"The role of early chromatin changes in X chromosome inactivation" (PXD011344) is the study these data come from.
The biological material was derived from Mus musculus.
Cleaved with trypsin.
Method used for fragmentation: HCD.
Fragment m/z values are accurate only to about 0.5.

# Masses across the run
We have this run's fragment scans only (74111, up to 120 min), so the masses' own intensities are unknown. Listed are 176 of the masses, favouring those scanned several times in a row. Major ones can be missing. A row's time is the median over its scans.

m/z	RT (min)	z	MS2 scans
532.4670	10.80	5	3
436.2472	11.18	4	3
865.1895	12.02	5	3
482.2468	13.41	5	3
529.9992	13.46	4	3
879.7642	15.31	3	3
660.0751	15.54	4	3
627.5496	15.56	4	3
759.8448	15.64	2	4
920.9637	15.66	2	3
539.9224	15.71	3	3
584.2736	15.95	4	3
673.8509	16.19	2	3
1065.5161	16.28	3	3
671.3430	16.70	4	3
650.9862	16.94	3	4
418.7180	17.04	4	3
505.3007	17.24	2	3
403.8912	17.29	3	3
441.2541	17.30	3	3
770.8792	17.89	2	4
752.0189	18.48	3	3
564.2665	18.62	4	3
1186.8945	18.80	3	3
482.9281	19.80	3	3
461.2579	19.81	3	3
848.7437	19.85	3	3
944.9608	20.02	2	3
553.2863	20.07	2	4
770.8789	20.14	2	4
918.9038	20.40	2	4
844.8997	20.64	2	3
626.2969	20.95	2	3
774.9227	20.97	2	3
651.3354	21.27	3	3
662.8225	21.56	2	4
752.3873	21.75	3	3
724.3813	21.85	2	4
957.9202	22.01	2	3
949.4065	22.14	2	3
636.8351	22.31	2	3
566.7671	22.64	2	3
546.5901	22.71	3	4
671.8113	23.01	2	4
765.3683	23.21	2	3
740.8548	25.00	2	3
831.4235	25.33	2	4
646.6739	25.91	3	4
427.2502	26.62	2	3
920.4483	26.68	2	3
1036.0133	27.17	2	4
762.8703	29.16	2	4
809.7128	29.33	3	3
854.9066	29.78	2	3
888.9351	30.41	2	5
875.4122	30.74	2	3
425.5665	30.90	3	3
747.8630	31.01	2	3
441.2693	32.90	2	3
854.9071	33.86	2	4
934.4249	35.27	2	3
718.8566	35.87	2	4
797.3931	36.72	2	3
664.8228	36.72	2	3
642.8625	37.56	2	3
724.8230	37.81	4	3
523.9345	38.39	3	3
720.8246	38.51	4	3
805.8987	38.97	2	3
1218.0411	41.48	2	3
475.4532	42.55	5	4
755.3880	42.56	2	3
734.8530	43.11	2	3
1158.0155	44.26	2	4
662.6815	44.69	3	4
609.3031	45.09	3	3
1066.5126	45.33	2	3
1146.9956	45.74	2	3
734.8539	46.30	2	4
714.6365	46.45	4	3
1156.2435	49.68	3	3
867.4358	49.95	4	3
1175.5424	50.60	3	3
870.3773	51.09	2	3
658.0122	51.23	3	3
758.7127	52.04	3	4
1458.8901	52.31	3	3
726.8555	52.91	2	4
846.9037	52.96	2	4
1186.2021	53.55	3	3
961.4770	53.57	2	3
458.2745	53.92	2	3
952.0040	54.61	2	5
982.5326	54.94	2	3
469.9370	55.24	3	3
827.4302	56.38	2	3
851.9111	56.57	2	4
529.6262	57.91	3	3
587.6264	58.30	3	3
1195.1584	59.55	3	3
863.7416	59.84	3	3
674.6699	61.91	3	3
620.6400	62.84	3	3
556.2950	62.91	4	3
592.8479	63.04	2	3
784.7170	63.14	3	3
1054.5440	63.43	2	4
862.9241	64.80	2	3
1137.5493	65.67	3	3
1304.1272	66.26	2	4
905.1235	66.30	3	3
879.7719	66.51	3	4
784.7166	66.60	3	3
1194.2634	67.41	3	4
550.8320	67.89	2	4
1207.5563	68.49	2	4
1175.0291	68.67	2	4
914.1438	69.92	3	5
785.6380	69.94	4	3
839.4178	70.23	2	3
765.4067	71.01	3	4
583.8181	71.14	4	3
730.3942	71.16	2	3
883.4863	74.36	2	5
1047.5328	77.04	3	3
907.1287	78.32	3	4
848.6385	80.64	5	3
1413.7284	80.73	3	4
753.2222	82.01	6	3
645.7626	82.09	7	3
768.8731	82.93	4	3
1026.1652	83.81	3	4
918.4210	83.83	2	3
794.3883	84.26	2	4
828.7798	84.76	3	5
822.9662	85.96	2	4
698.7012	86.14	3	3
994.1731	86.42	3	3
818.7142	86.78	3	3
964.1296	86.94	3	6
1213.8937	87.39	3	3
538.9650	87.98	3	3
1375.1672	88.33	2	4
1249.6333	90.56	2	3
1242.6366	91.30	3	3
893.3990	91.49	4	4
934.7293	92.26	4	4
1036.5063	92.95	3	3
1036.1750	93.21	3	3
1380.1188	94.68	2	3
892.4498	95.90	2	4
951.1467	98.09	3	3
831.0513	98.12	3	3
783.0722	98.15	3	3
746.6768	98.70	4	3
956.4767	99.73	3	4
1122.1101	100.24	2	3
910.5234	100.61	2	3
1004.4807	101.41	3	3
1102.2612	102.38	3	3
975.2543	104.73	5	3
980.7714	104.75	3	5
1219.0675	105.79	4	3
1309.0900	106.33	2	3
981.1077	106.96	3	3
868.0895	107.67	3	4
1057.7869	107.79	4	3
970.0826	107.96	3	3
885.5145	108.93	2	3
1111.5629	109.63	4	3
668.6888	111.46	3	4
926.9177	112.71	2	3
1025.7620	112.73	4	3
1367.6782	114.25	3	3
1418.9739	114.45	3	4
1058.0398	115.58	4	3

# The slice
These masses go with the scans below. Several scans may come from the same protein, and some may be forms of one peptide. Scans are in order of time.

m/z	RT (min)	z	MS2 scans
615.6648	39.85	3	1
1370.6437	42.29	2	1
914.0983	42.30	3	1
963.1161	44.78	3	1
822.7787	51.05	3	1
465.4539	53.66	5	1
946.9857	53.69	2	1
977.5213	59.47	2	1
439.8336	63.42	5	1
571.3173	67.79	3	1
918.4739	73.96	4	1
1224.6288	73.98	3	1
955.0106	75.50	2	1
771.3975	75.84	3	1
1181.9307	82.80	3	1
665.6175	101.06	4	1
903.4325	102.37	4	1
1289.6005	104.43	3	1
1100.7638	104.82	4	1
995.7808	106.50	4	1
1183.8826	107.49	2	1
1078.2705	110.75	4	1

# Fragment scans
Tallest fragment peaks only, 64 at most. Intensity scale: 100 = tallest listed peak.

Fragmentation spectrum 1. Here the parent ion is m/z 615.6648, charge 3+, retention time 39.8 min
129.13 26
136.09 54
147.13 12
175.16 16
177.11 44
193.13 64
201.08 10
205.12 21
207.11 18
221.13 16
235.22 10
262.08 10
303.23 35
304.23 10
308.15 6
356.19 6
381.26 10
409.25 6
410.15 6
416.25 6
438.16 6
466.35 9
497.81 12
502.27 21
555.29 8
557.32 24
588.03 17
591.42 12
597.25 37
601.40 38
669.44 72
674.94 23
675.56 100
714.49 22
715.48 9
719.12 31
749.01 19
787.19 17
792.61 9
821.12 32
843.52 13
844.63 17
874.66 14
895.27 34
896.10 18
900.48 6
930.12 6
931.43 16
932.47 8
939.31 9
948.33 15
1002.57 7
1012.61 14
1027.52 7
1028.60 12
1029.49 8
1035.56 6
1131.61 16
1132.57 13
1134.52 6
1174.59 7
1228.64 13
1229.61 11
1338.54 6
Leading candidate: VRPCVVYGGAEIGQQIR
Chance of being right: 0.99
Other candidates: -
Peak assignments: 175.16: y1, 416.25: y3, 601.40: y5, 714.49: y6, 843.52: y7, 1028.60: y10, 177.11: b3 2+, 555.29: b5, 409.25: b7 2+, 874.66: b8, 931.43: b9, 466.35: b9 2+, 1002.57: b10, 1131.61: b11, 1174.59: y11-NH3, 557.32: b11-H2O 2+, 136.09: imm. Y, 932.47: b9 13C, 1029.49: y10 13C, 1132.57: b11 13C

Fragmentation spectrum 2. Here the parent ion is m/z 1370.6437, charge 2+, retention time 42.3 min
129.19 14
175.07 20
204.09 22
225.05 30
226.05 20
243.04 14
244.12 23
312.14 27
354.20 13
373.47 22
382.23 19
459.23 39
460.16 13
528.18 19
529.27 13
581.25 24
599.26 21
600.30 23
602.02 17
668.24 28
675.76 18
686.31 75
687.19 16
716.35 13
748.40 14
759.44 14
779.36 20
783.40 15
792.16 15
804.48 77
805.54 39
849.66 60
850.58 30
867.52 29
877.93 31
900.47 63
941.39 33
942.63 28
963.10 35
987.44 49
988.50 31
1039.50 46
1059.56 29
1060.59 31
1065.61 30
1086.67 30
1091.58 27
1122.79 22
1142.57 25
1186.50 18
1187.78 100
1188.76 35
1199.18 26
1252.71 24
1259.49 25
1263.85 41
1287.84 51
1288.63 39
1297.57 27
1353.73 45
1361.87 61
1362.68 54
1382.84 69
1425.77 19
Leading candidate: SHSESASPSALSSSPNNLSPTGWSQPK
Chance of being right: 0.99
Other candidates: -
Peak assignments: 244.12: y2, 459.23: y4, 900.47: y8, 987.44: y9, 1425.77: y13, 225.05: b2, 312.14: b3, 528.18: b5, 599.26: b6, 686.31: b7, 783.40: b8, 941.39: b10, 129.19: y1-H2O, 354.20: y3-H2O, 581.25: b6-H2O, 668.24: b7-H2O, 1297.57: b14-H2O, 1361.87: precursor-H2O 2+, 460.16: y4 13C, 687.19: b7 13C, 988.50: y9 13C

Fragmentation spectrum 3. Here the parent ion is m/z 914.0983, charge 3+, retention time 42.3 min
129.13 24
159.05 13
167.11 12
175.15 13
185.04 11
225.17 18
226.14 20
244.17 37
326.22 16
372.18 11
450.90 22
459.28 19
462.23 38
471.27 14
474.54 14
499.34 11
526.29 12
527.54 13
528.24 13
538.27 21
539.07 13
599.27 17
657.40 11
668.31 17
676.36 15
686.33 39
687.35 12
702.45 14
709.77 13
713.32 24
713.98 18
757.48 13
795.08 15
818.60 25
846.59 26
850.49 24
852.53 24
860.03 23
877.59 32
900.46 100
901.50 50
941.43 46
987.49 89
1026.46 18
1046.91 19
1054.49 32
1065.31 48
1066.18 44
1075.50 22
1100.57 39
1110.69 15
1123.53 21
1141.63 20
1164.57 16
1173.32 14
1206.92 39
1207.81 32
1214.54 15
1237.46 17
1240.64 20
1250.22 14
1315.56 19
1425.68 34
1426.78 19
The same neutral mass as scan 2, in a different charge state and at about the same time. Shared peaks include scan 2's b6, b7, b10, y2, y4, y8, y9 and y13.
Leading candidate: SHSESASPSALSSSPNNLSPTGWSQPK
Chance of being right: 0.99
Other candidates: -
Peak assignments: 244.17: y2, 372.18: y3, 459.28: y4, 702.45: y6, 900.46: y8, 450.90: y8 2+, 987.49: y9, 1100.57: y10, 1214.54: y11, 1425.68: y13, 713.32: y13 2+, 225.17: b2, 528.24: b5, 599.27: b6, 686.33: b7, 941.43: b10, 471.27: b10 2+, 1054.49: b11, 1315.56: b14, 877.59: b18 2+, 129.13: y1-H2O, 226.14: y2-H2O, 668.31: b7-H2O, 1123.53: b12-H2O, 1026.46: a11, 159.05: imm. W, 687.35: b7 13C, 901.50: y8 13C, 1426.78: y13 13C

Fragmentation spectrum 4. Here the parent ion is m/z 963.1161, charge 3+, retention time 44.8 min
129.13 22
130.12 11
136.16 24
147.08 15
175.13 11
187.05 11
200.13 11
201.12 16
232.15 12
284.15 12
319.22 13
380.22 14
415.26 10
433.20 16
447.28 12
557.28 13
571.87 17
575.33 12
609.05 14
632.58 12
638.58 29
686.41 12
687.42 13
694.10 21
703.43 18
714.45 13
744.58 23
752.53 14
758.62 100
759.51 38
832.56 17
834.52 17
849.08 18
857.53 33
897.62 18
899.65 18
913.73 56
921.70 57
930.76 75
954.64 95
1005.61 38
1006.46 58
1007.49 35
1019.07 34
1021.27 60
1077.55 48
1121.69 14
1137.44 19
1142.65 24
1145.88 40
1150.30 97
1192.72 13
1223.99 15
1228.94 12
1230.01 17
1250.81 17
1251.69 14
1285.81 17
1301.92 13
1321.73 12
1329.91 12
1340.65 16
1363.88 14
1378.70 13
Leading candidate: unknown

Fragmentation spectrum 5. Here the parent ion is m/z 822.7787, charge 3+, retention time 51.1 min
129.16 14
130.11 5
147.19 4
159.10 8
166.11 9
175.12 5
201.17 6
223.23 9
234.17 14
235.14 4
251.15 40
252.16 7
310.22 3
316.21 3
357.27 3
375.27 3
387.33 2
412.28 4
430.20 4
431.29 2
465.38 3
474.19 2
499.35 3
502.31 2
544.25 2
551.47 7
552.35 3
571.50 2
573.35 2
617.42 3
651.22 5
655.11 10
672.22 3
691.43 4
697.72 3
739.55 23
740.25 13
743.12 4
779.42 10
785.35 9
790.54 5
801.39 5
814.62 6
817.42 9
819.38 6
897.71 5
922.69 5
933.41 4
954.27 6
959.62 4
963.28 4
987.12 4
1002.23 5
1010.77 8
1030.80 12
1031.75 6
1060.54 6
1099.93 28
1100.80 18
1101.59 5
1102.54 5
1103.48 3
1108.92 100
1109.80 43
Leading candidate: LHPVILASIVDSYERRNEGAAR
Chance of being right: 0.99
Other candidates: -
Peak assignments: 175.12: y1, 655.11: y11 2+, 897.71: y16 2+, 954.27: y17 2+, 1010.77: y18 2+, 1108.92: y20 2+, 739.55: y20 3+, 785.35: y21 3+, 251.15: b2, 234.17: b2-NH3, 223.23: a2, 779.42: y21-H2O 3+ or y21-NH3 3+, 1099.93: y20-H2O 2+ or y20-NH3 2+

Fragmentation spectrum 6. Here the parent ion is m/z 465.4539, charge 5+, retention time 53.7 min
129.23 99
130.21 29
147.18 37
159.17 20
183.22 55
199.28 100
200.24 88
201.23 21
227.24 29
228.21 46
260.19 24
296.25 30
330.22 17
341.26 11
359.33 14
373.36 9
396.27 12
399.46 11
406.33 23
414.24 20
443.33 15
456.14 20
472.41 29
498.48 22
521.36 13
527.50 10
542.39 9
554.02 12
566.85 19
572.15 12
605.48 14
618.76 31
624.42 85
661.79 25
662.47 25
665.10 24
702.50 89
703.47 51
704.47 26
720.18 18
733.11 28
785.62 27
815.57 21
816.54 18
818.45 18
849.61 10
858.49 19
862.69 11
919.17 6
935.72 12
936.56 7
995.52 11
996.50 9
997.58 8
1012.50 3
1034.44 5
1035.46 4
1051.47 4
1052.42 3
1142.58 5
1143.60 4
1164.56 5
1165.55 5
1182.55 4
Leading candidate: LNLIGDKLQWFHSHLDMKK
Chance of being right: 0.99
Other candidates: -
Peak assignments: 147.18: y1, 406.33: y3, 521.36: y4, 858.49: y7, 995.52: y8, 1142.58: y9, 572.15: y9 2+, 785.62: y12 2+, 566.85: y13 3+, 935.72: y15 2+, 624.42: y15 3+, 661.79: y16 3+, 228.21: b2, 341.26: b3, 129.23: y1-H2O, 1164.56: b10-NH3, 498.48: b9 2+ or y8 2+, 665.10: y10 2+ or b11 2+, 849.61: y13 2+ or b8-H2O, 159.17: imm. W, 1143.60: y9 13C

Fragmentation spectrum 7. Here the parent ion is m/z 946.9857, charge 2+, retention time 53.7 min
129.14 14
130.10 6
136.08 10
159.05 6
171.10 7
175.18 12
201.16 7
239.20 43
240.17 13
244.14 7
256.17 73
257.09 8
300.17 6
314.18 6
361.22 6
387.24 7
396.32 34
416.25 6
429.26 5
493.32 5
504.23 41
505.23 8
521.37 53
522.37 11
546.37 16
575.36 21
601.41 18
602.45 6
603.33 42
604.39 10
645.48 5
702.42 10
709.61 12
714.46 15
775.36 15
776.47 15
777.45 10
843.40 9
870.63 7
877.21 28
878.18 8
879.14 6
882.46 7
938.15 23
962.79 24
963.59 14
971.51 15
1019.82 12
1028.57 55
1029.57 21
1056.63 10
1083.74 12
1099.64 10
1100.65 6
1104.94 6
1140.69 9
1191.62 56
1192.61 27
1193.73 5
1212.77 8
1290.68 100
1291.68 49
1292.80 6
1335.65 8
Relative to scan 1, the neutral mass is about 47.98 Da heavier. Recurring here: scan 1's y1, y3, y5, y6, y7 and y10. Moved by the same mass: scan 1's b5 to 603.33.
Leading candidate: VRPC(+47.98)VVYGGAEIGQQIR
Chance of being right: 0.85
Other candidates: -
Peak assignments: 175.18: y1, 416.25: y3, 601.41: y5, 714.46: y6, 843.40: y7, 971.51: y9, 1028.57: y10, 1191.62: y11, 1290.68: y12, 256.17: b2, 504.23: b4, 603.33: b5, 702.42: b6, 239.20: b2-NH3, 575.36: a5, 938.15: precursor-H2O 2+, 136.08: imm. Y, 505.23: b4 13C, 602.45: y5 13C, 604.39: b5 13C, 1029.57: y10 13C, 1192.61: y11 13C, 1291.68: y12 13C

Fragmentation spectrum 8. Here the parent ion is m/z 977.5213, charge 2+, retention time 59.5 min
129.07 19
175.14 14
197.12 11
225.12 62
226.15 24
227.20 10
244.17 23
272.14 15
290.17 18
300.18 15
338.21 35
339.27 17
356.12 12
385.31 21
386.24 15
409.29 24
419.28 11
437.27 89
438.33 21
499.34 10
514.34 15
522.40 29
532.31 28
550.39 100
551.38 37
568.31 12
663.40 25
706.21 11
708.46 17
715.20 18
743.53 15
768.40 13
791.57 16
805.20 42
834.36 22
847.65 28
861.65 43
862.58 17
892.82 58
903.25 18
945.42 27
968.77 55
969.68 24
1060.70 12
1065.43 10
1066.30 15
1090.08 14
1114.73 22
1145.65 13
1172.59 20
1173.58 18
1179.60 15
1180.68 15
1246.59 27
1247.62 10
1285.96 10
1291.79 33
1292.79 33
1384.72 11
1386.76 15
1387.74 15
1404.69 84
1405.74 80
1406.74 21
Leading candidate: HSLVLPQGGVEEHGPAITL
Chance of being right: 0.99
Other candidates: -
Peak assignments: 514.34: y5, 708.46: y7, 1065.43: y10, 1179.60: y12, 1404.69: y14, 225.12: b2, 338.21: b3, 437.27: b4, 550.39: b5, 1246.59: b12, 805.20: b16 2+, 861.65: b17 2+, 1386.76: y14-H2O, 1387.74: y14-NH3, 419.28: b4-H2O, 532.31: b5-H2O, 197.12: a2, 409.29: a4, 522.40: a5, 968.77: precursor-H2O 2+, 438.33: b4 13C, 551.38: b5 13C, 1247.62: b12 13C, 1405.74: y14 13C

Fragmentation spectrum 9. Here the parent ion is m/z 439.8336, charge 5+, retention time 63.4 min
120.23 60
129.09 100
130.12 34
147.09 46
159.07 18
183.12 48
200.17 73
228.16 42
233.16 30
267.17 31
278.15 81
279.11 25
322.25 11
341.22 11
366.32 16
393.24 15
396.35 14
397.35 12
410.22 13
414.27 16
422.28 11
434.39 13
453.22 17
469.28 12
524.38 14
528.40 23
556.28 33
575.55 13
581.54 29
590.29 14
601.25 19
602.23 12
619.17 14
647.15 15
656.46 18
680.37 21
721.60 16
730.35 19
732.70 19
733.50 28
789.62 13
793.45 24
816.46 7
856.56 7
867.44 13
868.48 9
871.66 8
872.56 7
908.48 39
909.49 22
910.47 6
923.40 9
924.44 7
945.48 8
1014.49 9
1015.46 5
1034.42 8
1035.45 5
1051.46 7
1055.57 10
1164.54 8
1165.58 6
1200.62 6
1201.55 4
Compared with scan 6, this peptide measures about 128.10 Da lighter. Shared peaks include that scan's b2, b3 and y1. Moved by the same mass, divided by the ion's charge: that scan's y3 to 278.15 (y2 here), y4 to 393.24 (y3 here), y7 to 730.35 (y6 here), y9 to 1014.49 (y8 here), y12 2+ to 721.60 (y11 2+ here).
Leading candidate: LNLIGDKLQWFHSHLDMK
Chance of being right: 0.99
Other candidates: -
Peak assignments: 147.09: y1, 278.15: y2, 393.24: y3, 322.25: y5 2+, 730.35: y6, 1014.49: y8, 1200.62: y9, 601.25: y9 2+, 721.60: y11 2+, 871.66: y14 2+, 581.54: y14 3+, 619.17: y15 3+, 228.16: b2, 341.22: b3, 733.50: b12 2+, 129.09: y1-H2O, 200.17: a2, 434.39: b8 2+ or y7 2+, 867.44: y7 or b8, 120.23: imm. F, 159.07: imm. W, 1015.46: y8 13C, 1201.55: y9 13C

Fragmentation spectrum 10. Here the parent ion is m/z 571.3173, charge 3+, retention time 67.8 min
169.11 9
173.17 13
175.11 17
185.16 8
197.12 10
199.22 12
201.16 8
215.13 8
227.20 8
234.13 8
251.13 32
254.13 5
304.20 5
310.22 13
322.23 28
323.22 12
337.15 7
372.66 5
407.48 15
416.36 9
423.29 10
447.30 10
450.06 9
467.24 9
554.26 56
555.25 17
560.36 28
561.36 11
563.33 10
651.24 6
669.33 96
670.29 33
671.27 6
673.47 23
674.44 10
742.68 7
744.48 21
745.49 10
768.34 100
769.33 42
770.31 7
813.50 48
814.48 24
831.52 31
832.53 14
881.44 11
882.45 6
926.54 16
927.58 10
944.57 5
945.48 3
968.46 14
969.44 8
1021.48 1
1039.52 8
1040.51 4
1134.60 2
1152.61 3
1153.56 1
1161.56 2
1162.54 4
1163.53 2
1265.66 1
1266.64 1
Leading candidate: LHPVILASIVDSYER
Chance of being right: 0.99
Other candidates: -
Peak assignments: 175.11: y1, 304.20: y2, 467.24: y3, 554.26: y4, 669.33: y5, 768.34: y6, 881.44: y7, 968.46: y8, 1039.52: y9, 1152.61: y10, 1265.66: y11, 251.13: b2, 447.30: b4, 560.36: b5, 673.47: b6, 337.15: b6 2+, 744.48: b7, 372.66: b7 2+, 831.52: b8, 416.36: b8 2+, 944.57: b9, 651.24: y5-H2O, 813.50: b8-H2O, 407.48: b8-H2O 2+, 926.54: b9-H2O, 555.25: y4 13C, 561.36: b5 13C, 670.29: y5 13C, 674.44: b6 13C, 745.49: b7 13C, 769.33: y6 13C, 814.48: b8-H2O 13C, 832.53: b8 13C, 882.45: y7 13C, 927.58: b9-H2O 13C, 945.48: b9 13C, 969.44: y8 13C, 1040.51: y9 13C, 1153.56: y10 13C, 1266.64: y11 13C

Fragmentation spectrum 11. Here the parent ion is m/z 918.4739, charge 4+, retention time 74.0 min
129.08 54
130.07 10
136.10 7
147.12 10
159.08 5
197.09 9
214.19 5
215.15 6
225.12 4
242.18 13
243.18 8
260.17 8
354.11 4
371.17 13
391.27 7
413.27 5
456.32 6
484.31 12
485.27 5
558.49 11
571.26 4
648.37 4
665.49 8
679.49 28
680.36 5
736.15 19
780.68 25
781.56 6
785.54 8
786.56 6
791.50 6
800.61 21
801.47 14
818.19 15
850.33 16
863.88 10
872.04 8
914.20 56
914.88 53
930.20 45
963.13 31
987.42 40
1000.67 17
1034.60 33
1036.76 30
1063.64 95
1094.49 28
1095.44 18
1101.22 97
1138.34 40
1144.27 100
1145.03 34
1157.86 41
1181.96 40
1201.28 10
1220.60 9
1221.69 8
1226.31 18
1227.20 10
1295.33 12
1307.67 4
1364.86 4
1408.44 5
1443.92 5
Leading candidate: KIEISTIASNYHLEVNPSDAGNSDRVVIQEMLK
Chance of being right: 0.99
Other candidates: -
Peak assignments: 147.12: y1, 260.17: y2, 391.27: y3, 648.37: y5, 558.49: y9 2+, 780.68: y14 2+, 930.20: y17 2+, 987.42: y18 2+, 1036.76: y19 2+, 1101.22: y20 2+, 1157.86: y21 2+, 1226.31: y22 2+, 818.19: y22 3+, 1307.67: y23 2+, 1364.86: y24 2+, 1408.44: y25 2+, 1443.92: y26 2+, 963.13: y26 3+, 1000.67: y27 3+, 1034.60: y28 3+, 1063.64: y29 3+, 1144.27: y31 3+, 1181.96: y32 3+, 242.18: b2, 371.17: b3, 484.31: b4, 571.26: b5, 785.54: b7, 1220.60: b11, 679.49: b12 2+, 736.15: b13 2+, 800.61: b14 2+, 850.33: b15 2+, 1094.49: b30 3+, 129.08: y1-H2O, 225.12: b2-NH3, 354.11: b3-NH3, 214.19: a2, 456.32: a4, 914.20: precursor-H2O 4+, 136.10: imm. Y, 485.27: b4 13C, 1221.69: b11 13C

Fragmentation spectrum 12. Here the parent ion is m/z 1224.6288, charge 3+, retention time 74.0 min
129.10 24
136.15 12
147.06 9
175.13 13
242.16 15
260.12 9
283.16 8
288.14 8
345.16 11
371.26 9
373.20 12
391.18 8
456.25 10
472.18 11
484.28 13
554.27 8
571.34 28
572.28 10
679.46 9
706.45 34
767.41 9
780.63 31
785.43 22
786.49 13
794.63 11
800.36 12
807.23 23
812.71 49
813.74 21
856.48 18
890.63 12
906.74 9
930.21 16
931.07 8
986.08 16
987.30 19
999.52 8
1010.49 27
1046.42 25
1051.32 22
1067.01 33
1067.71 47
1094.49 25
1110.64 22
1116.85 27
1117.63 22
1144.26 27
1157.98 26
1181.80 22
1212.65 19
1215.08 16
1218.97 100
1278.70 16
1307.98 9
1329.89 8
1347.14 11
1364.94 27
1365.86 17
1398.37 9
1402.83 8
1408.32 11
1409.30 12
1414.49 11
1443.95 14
Leading candidate: KIEISTIASNYHLEVNPSDAGNSDRVVIQEMLK picked at isotope +1
Chance of being right: 0.45
Other candidates: KIEISTIASNYHLEVNPSDAGNSDRVVIQ(+0.98)EMLK, 0.35
Peak assignments under the best match: 147.06: y1, 260.12: y2, 391.18: y3, 780.63: y14 2+, 930.21: y17 2+, 987.30: y18 2+, 1157.98: y21 2+, 1307.98: y23 2+, 1364.94: y24 2+, 1408.32: y25 2+, 1443.95: y26 2+, 1144.26: y31 3+, 1181.80: y32 3+, 242.16: b2, 371.26: b3, 484.28: b4, 571.34: b5, 785.43: b7, 856.48: b8, 472.18: b9 2+, 679.46: b12 2+, 800.36: b14 2+, 999.52: b18 2+, 1278.70: b24 2+, 1051.32: b29 3+, 1094.49: b30 3+, 129.10: y1-H2O, 373.20: y3-H2O, 554.27: b5-NH3, 767.41: b7-H2O, 456.25: a4, 1329.89: a12, 136.15: imm. Y, 572.28: b5 13C, 786.49: b7 13C

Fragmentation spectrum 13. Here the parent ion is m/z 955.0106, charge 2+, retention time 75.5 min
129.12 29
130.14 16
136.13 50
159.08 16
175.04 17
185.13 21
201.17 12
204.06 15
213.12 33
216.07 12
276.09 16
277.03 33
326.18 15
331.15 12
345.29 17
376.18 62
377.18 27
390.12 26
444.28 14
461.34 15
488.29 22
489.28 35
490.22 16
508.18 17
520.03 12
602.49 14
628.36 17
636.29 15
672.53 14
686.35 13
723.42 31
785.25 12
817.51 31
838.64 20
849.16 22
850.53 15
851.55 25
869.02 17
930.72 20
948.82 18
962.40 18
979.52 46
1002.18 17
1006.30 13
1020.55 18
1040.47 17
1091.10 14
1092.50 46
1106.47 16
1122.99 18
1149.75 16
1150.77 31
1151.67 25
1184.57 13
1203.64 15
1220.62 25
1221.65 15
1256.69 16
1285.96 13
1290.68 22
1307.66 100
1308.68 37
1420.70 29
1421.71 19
Leading candidate: VLYLLSQLQQSQMTEK
Chance of being right: 0.99
Other candidates: -
Peak assignments: 276.09: y2, 508.18: y4, 636.29: y5, 723.42: y6, 851.55: y7, 979.52: y8, 1092.50: y9, 1220.62: y10, 1307.66: y11, 1420.70: y12, 849.16: y14 2+, 213.12: b2, 376.18: b3, 489.28: b4, 602.49: b5, 817.51: b7, 930.72: b8, 129.12: y1-H2O, 962.40: y8-NH3, 1203.64: y10-NH3, 1290.68: y11-NH3, 1256.69: b11-NH3, 185.13: a2, 461.34: a4, 136.13: imm. Y, 1221.65: y10 13C, 1308.68: y11 13C, 1421.71: y12 13C

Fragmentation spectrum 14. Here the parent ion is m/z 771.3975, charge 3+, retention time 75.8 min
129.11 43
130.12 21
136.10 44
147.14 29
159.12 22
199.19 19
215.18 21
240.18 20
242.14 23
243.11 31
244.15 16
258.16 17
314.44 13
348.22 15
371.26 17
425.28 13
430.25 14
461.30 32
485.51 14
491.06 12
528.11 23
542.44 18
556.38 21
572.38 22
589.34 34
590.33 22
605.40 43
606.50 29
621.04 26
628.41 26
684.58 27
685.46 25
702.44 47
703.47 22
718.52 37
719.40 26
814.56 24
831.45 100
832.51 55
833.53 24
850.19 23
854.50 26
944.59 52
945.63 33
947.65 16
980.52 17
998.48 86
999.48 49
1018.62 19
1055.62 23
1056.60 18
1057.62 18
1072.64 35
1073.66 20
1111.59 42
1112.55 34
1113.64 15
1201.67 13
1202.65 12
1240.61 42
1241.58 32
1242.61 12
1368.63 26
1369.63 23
Leading candidate: YLDRFSSELEQIELQNSIK
Chance of being right: 0.99
Other candidates: -
Peak assignments: 147.14: y1, 461.30: y4, 589.34: y5, 702.44: y6, 831.45: y7, 944.59: y8, 1072.64: y9, 1201.67: y10, 348.22: b5 2+, 998.48: b8, 1111.59: b9, 556.38: b9 2+, 1240.61: b10, 621.04: b10 2+, 1368.63: b11, 129.11: y1-H2O, 242.14: y2-H2O, 572.38: y5-NH3, 1055.62: y9-NH3, 980.52: b8-H2O, 136.10: imm. Y, 703.47: y6 13C, 832.51: y7 13C, 945.63: y8 13C, 999.48: b8 13C, 1056.60: y9-NH3 13C, 1073.66: y9 13C, 1112.55: b9 13C, 1241.58: b10 13C, 1369.63: b11 13C

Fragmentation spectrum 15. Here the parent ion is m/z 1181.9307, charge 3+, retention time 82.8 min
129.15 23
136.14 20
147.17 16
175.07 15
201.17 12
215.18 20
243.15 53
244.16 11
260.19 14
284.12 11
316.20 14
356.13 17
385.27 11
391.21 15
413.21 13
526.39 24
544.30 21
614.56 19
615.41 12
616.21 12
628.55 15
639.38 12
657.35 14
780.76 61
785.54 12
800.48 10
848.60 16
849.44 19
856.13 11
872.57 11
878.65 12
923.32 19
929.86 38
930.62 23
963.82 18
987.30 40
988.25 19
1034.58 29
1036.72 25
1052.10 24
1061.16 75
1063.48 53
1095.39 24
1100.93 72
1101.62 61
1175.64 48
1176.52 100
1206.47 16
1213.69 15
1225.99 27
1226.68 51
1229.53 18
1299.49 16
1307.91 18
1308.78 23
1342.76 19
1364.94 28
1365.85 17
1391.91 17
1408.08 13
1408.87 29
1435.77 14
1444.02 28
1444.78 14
Leading candidate: IEISTIASNYHLEVNPSDAGNSDRVVIQ(+0.98)EMLK
Chance of being right: 0.40
Other candidates: IEISTIASNYHLEVNPSDAGNSDRVVIQEMLK picked at isotope +1, 0.30; IEISTIASNYHLEVNPSDAGN(+0.98)SDRVVIQEMLK, 0.15
Peak assignments under the best match: 147.17: y1, 260.19: y2, 391.21: y3, 987.30: y18 2+, 1101.62: y20 2+, 1226.68: y22 2+, 872.57: y23 3+, 1408.87: y25 2+, 1063.48: y29 3+, 243.15: b2, 356.13: b3, 544.30: b5, 657.35: b6, 1229.53: b11, 1342.76: b12, 1391.91: b26 2+, 1052.10: b29 3+, 129.15: y1-H2O, 1213.69: y10-H2O, 526.39: b5-H2O, 639.38: b6-H2O, 215.18: a2, 136.14: imm. Y

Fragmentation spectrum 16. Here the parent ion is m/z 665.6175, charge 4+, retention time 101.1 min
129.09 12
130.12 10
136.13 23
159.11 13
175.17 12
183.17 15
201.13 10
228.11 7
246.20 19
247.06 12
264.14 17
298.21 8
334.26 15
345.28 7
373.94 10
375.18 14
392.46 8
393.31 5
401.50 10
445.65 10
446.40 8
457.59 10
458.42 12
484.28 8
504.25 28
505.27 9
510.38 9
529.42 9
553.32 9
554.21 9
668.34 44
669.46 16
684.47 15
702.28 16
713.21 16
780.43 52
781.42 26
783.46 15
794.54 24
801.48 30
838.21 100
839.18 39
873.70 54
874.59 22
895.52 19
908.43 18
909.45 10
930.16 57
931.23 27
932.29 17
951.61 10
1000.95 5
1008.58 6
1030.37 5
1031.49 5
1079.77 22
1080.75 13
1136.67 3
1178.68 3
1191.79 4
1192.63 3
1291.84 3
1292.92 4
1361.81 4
Leading candidate: QYPISLVLAPTRELAVQIYEEAR
Chance of being right: 0.99
Other candidates: -
Peak assignments: 175.17: y1, 246.20: y2, 375.18: y3, 504.25: y4, 334.26: y5 2+, 780.43: y6, 908.43: y7, 1191.79: y10, 838.21: y14 2+, 873.70: y15 2+, 930.16: y16 2+, 1079.77: y19 2+, 702.28: b6, 801.48: b7, 228.11: y2-H2O, 484.28: b4-H2O, 684.47: b6-H2O, 783.46: b7-H2O, 264.14: a2, 136.13: imm. Y, 505.27: y4 13C, 781.42: y6 13C, 909.45: y7 13C, 1192.63: y10 13C

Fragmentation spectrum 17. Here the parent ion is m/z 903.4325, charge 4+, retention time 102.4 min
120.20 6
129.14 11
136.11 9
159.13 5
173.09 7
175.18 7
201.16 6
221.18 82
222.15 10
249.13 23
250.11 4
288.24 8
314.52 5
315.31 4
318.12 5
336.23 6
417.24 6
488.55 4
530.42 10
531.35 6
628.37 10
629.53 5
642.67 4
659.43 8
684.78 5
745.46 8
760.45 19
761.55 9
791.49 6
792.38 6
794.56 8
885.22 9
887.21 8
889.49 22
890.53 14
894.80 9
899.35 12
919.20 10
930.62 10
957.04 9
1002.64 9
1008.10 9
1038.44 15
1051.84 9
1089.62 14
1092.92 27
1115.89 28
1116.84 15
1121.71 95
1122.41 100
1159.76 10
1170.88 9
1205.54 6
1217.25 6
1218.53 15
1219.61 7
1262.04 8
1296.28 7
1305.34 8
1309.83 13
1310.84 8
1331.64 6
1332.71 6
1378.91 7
Leading candidate: TFSYDEIHGQDSGAEDSIAKQIESLETELELR
Chance of being right: 0.99
Other candidates: -
Peak assignments: 175.18: y1, 288.24: y2, 417.24: y3, 530.42: y4, 659.43: y5, 760.45: y6, 889.49: y7, 1002.64: y8, 1089.62: y9, 1218.53: y10, 1331.64: y11, 794.56: y13 2+, 1051.84: y18 2+, 1159.76: y21 2+, 1217.25: y22 2+, 1309.83: y24 2+, 919.20: y25 3+, 957.04: y26 3+, 1038.44: y28 3+, 1092.92: y29 3+, 1121.71: y30 3+, 1170.88: y31 3+, 249.13: b2, 336.23: b3, 1262.04: b23 2+, 1305.34: b24 2+, 318.12: b3-H2O, 1296.28: b24-H2O 2+, 221.18: a2, 899.35: precursor-H2O 4+, 120.20: imm. F, 136.11: imm. Y, 761.55: y6 13C, 890.53: y7 13C, 1219.61: y10 13C, 1332.71: y11 13C

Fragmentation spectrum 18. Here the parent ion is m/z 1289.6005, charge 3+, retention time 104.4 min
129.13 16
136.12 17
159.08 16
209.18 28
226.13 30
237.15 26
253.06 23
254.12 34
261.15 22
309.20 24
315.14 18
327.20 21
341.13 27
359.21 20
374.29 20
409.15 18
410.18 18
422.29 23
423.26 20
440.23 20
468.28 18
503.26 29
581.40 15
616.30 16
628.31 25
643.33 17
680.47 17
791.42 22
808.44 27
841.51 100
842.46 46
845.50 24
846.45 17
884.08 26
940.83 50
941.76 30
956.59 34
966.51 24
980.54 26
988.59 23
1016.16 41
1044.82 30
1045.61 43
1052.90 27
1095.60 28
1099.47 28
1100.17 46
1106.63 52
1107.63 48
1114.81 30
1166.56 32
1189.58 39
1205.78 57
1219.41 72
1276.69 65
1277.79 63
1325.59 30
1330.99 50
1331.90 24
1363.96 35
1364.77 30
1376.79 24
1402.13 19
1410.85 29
Leading candidate: GTISVGVDATDLFDR(+0.98)YDEEYEDVSGSGFPQIEINK
Chance of being right: 0.20
Other candidates: GTISVGVDATDLFDRYDEEYEDVSGSGFPQIEINK picked at isotope +1, 0.15
Peak assignments under the best match: 261.15: y2, 374.29: y3, 503.26: y4, 616.30: y5, 841.51: y7, 988.59: y8, 1045.61: y9, 1189.58: y11, 956.59: y17 2+, 159.08: b2, 359.21: b4, 129.13: y1-H2O, 341.13: b4-H2O, 440.23: b5-H2O, 1276.69: y12 or b13, 136.12: imm. Y, 842.46: y7 13C

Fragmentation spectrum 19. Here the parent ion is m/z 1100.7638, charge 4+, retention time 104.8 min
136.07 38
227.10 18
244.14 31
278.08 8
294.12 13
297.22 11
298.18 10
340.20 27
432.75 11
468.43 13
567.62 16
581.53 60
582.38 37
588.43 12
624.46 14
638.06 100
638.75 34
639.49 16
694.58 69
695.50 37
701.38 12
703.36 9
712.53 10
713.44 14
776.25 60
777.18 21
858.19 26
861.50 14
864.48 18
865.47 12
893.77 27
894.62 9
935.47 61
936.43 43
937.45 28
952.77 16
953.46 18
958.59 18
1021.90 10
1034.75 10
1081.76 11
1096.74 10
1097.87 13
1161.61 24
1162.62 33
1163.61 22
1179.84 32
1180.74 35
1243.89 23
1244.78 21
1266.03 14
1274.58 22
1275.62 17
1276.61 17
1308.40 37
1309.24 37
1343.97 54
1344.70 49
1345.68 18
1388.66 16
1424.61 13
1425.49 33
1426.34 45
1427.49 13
Leading candidate: RHPYFYAPELLYYAEQYNEILTQCCAEADKESCLTPK
Chance of being right: 0.90
Other candidates: -
Peak assignments: 244.14: y2, 1243.89: y22 2+, 1308.40: y23 2+, 1343.97: y24 2+, 1425.49: y25 2+, 294.12: b2, 701.38: b5, 864.48: b6, 432.75: b6 2+, 935.47: b7, 468.43: b7 2+, 1161.61: b9, 581.53: b9 2+, 638.06: b10 2+, 694.58: b11 2+, 776.25: b12 2+, 1021.90: b16 2+, 1388.66: b22 2+, 227.10: y2-NH3, 1179.84: y31 3+ or y21 2+, 1274.58: b10 or y12-NH3, 136.07: imm. Y, 865.47: b6 13C, 936.43: b7 13C

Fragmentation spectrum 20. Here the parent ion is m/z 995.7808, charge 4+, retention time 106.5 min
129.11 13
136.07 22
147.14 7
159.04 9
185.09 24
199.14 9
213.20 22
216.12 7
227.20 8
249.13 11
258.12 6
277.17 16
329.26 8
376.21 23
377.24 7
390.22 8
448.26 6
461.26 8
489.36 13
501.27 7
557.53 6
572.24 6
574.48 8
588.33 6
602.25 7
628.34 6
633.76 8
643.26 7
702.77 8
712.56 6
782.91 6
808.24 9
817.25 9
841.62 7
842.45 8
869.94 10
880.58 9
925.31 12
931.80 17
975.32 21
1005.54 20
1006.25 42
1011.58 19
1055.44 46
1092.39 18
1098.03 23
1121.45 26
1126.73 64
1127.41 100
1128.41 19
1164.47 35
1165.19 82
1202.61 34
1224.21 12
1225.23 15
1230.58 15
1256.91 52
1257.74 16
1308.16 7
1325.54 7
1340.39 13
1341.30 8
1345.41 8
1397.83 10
Leading candidate: VLYLLSQLQQSQMTEKQLEESVSEKEQQLLSTLK picked at isotope +1
Chance of being right: 0.80
Other candidates: -
Peak assignments: 147.14: y1, 448.26: y4, 782.91: y20 3+, 1224.21: y21 2+, 1126.73: y29 3+, 1164.47: y30 3+, 213.20: b2, 376.21: b3, 489.36: b4, 602.25: b5, 129.11: y1-H2O, 185.09: a2, 461.26: a4, 574.48: a5, 817.25: b7 or b14 2+, 1230.58: b21-NH3 2+ or b21-H2O 2+, 136.07: imm. Y, 377.24: b3 13C

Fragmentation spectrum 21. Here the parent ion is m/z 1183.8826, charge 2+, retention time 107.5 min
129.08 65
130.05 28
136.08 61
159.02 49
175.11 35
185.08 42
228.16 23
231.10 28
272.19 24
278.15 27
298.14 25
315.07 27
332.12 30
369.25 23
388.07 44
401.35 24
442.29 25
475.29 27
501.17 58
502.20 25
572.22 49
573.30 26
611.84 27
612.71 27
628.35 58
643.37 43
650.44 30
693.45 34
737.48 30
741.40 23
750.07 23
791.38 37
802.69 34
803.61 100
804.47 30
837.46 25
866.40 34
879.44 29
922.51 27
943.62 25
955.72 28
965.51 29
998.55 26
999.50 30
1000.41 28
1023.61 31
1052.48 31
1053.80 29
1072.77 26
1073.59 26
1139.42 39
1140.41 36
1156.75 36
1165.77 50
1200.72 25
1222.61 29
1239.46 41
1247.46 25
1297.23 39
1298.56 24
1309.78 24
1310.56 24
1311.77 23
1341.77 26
Leading candidate: no reliable match

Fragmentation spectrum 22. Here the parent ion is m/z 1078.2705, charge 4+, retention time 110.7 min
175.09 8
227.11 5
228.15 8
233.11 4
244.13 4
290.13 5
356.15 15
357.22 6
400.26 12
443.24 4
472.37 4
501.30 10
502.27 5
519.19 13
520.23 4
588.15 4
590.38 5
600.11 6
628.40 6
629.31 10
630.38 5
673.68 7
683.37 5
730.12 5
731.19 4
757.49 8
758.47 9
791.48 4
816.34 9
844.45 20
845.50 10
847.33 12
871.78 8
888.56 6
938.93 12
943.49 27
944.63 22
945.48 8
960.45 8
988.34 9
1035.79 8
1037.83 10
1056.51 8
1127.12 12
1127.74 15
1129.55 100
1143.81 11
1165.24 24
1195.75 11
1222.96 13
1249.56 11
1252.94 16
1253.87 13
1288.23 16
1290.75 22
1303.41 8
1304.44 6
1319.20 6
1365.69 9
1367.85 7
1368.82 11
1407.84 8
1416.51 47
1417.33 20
Leading candidate: VQQYPFTEDQEIPETDWEVYLRETAN(+0.98)AIVSQQTPQR
Chance of being right: 0.80
Other candidates: -
Peak assignments: 175.09: y1, 400.26: y3, 501.30: y4, 629.31: y5, 757.49: y6, 844.45: y7, 943.49: y8, 472.37: y8 2+, 1056.51: y9, 1127.74: y10, 1195.75: y20 2+, 1252.94: y21 2+, 1416.51: y24 2+, 228.15: b2, 356.15: b3, 519.19: b4, 1365.69: b11, 1249.56: b20 2+, 1407.84: y24-H2O 2+, 847.33: b7-NH3, 520.23: b4 13C, 630.38: y5 13C, 845.50: y7 13C

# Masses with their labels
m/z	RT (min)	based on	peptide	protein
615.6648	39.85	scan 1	VRPCVVYGGAEIGQQIR	Ddx3x
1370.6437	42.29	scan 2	SHSESASPSALSSSPNNLSPTGWSQPK	Raf1
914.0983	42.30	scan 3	SHSESASPSALSSSPNNLSPTGWSQPK	Raf1
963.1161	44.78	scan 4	unknown	-
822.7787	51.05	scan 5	LHPVILASIVDSYERRNEGAAR	Eif3f
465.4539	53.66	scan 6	LNLIGDKLQWFHSHLDMKK	Tma16
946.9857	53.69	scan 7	VRPC(+47.98)VVYGGAEIGQQIR	Ddx3x
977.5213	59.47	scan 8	HSLVLPQGGVEEHGPAITL	Pard6g
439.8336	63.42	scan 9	LNLIGDKLQWFHSHLDMK	Tma16
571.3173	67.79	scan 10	LHPVILASIVDSYER	Eif3f
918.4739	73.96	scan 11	KIEISTIASNYHLEVNPSDAGNSDRVVIQEMLK	Rfc3
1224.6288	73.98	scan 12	KIEISTIASNYHLEVNPSDAGNSDRVVIQEMLK picked at isotope +1 (only a guess)	Rfc3, if the peptide is right
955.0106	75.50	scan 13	VLYLLSQLQQSQMTEK	Kif4
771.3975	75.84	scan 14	YLDRFSSELEQIELQNSIK	Tma16
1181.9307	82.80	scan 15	IEISTIASNYHLEVNPSDAGNSDRVVIQ(+0.98)EMLK (modification uncertain)	Rfc3
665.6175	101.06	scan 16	QYPISLVLAPTRELAVQIYEEAR	Ddx3x (or a close relative)
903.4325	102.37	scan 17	TFSYDEIHGQDSGAEDSIAKQIESLETELELR	Kif4
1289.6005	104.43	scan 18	GTISVGVDATDLFDR(+0.98)YDEEYEDVSGSGFPQIEINK (only a guess)	Dnajc11, if the peptide is right
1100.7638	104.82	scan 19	RHPYFYAPELLYYAEQYNEILTQCCAEADKESCLTPK	Alb
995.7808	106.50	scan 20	VLYLLSQLQQSQMTEKQLEESVSEKEQQLLSTLK picked at isotope +1 (uncertain)	Kif4, if the peptide is right
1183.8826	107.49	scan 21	unknown	-
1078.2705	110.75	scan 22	VQQYPFTEDQEIPETDWEVYLRETAN(+0.98)AIVSQQTPQR (uncertain)	Rfc3, if the peptide is right

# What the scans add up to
- Scans 1, 7 and 16: 2 peptides of ATP-dependent RNA helicase DDX3X (Ddx3x, Q62167). These scans cover residues 265-287 and 295-311 of its 662 residues. 1 of the peptides could also come from a close relative.
- Scans 5 and 10: 2 peptides of Eukaryotic translation initiation factor 3 subunit F (Eif3f, Q9DCH4). These scans cover residues 98-119 of its 361 residues.
- Scans 6, 9 and 14: 3 peptides of Translation machinery-associated protein 16 (Tma16, Q9CR02). These scans cover residues 48-66 and 81-99 of its 221 residues.
- Scans 11 and 15: 2 peptides of Replication factor C subunit 3 (Rfc3, Q8R323). These scans cover residues 81-113 of its 356 residues. Scans 12 and 22 may belong here too.
- Scans 13 and 17: 2 peptides of Chromosome-associated kinesin KIF4 (Kif4, P33174). These scans cover residues 800-831 and 932-947 of its 1231 residues. Scan 20 may belong here too.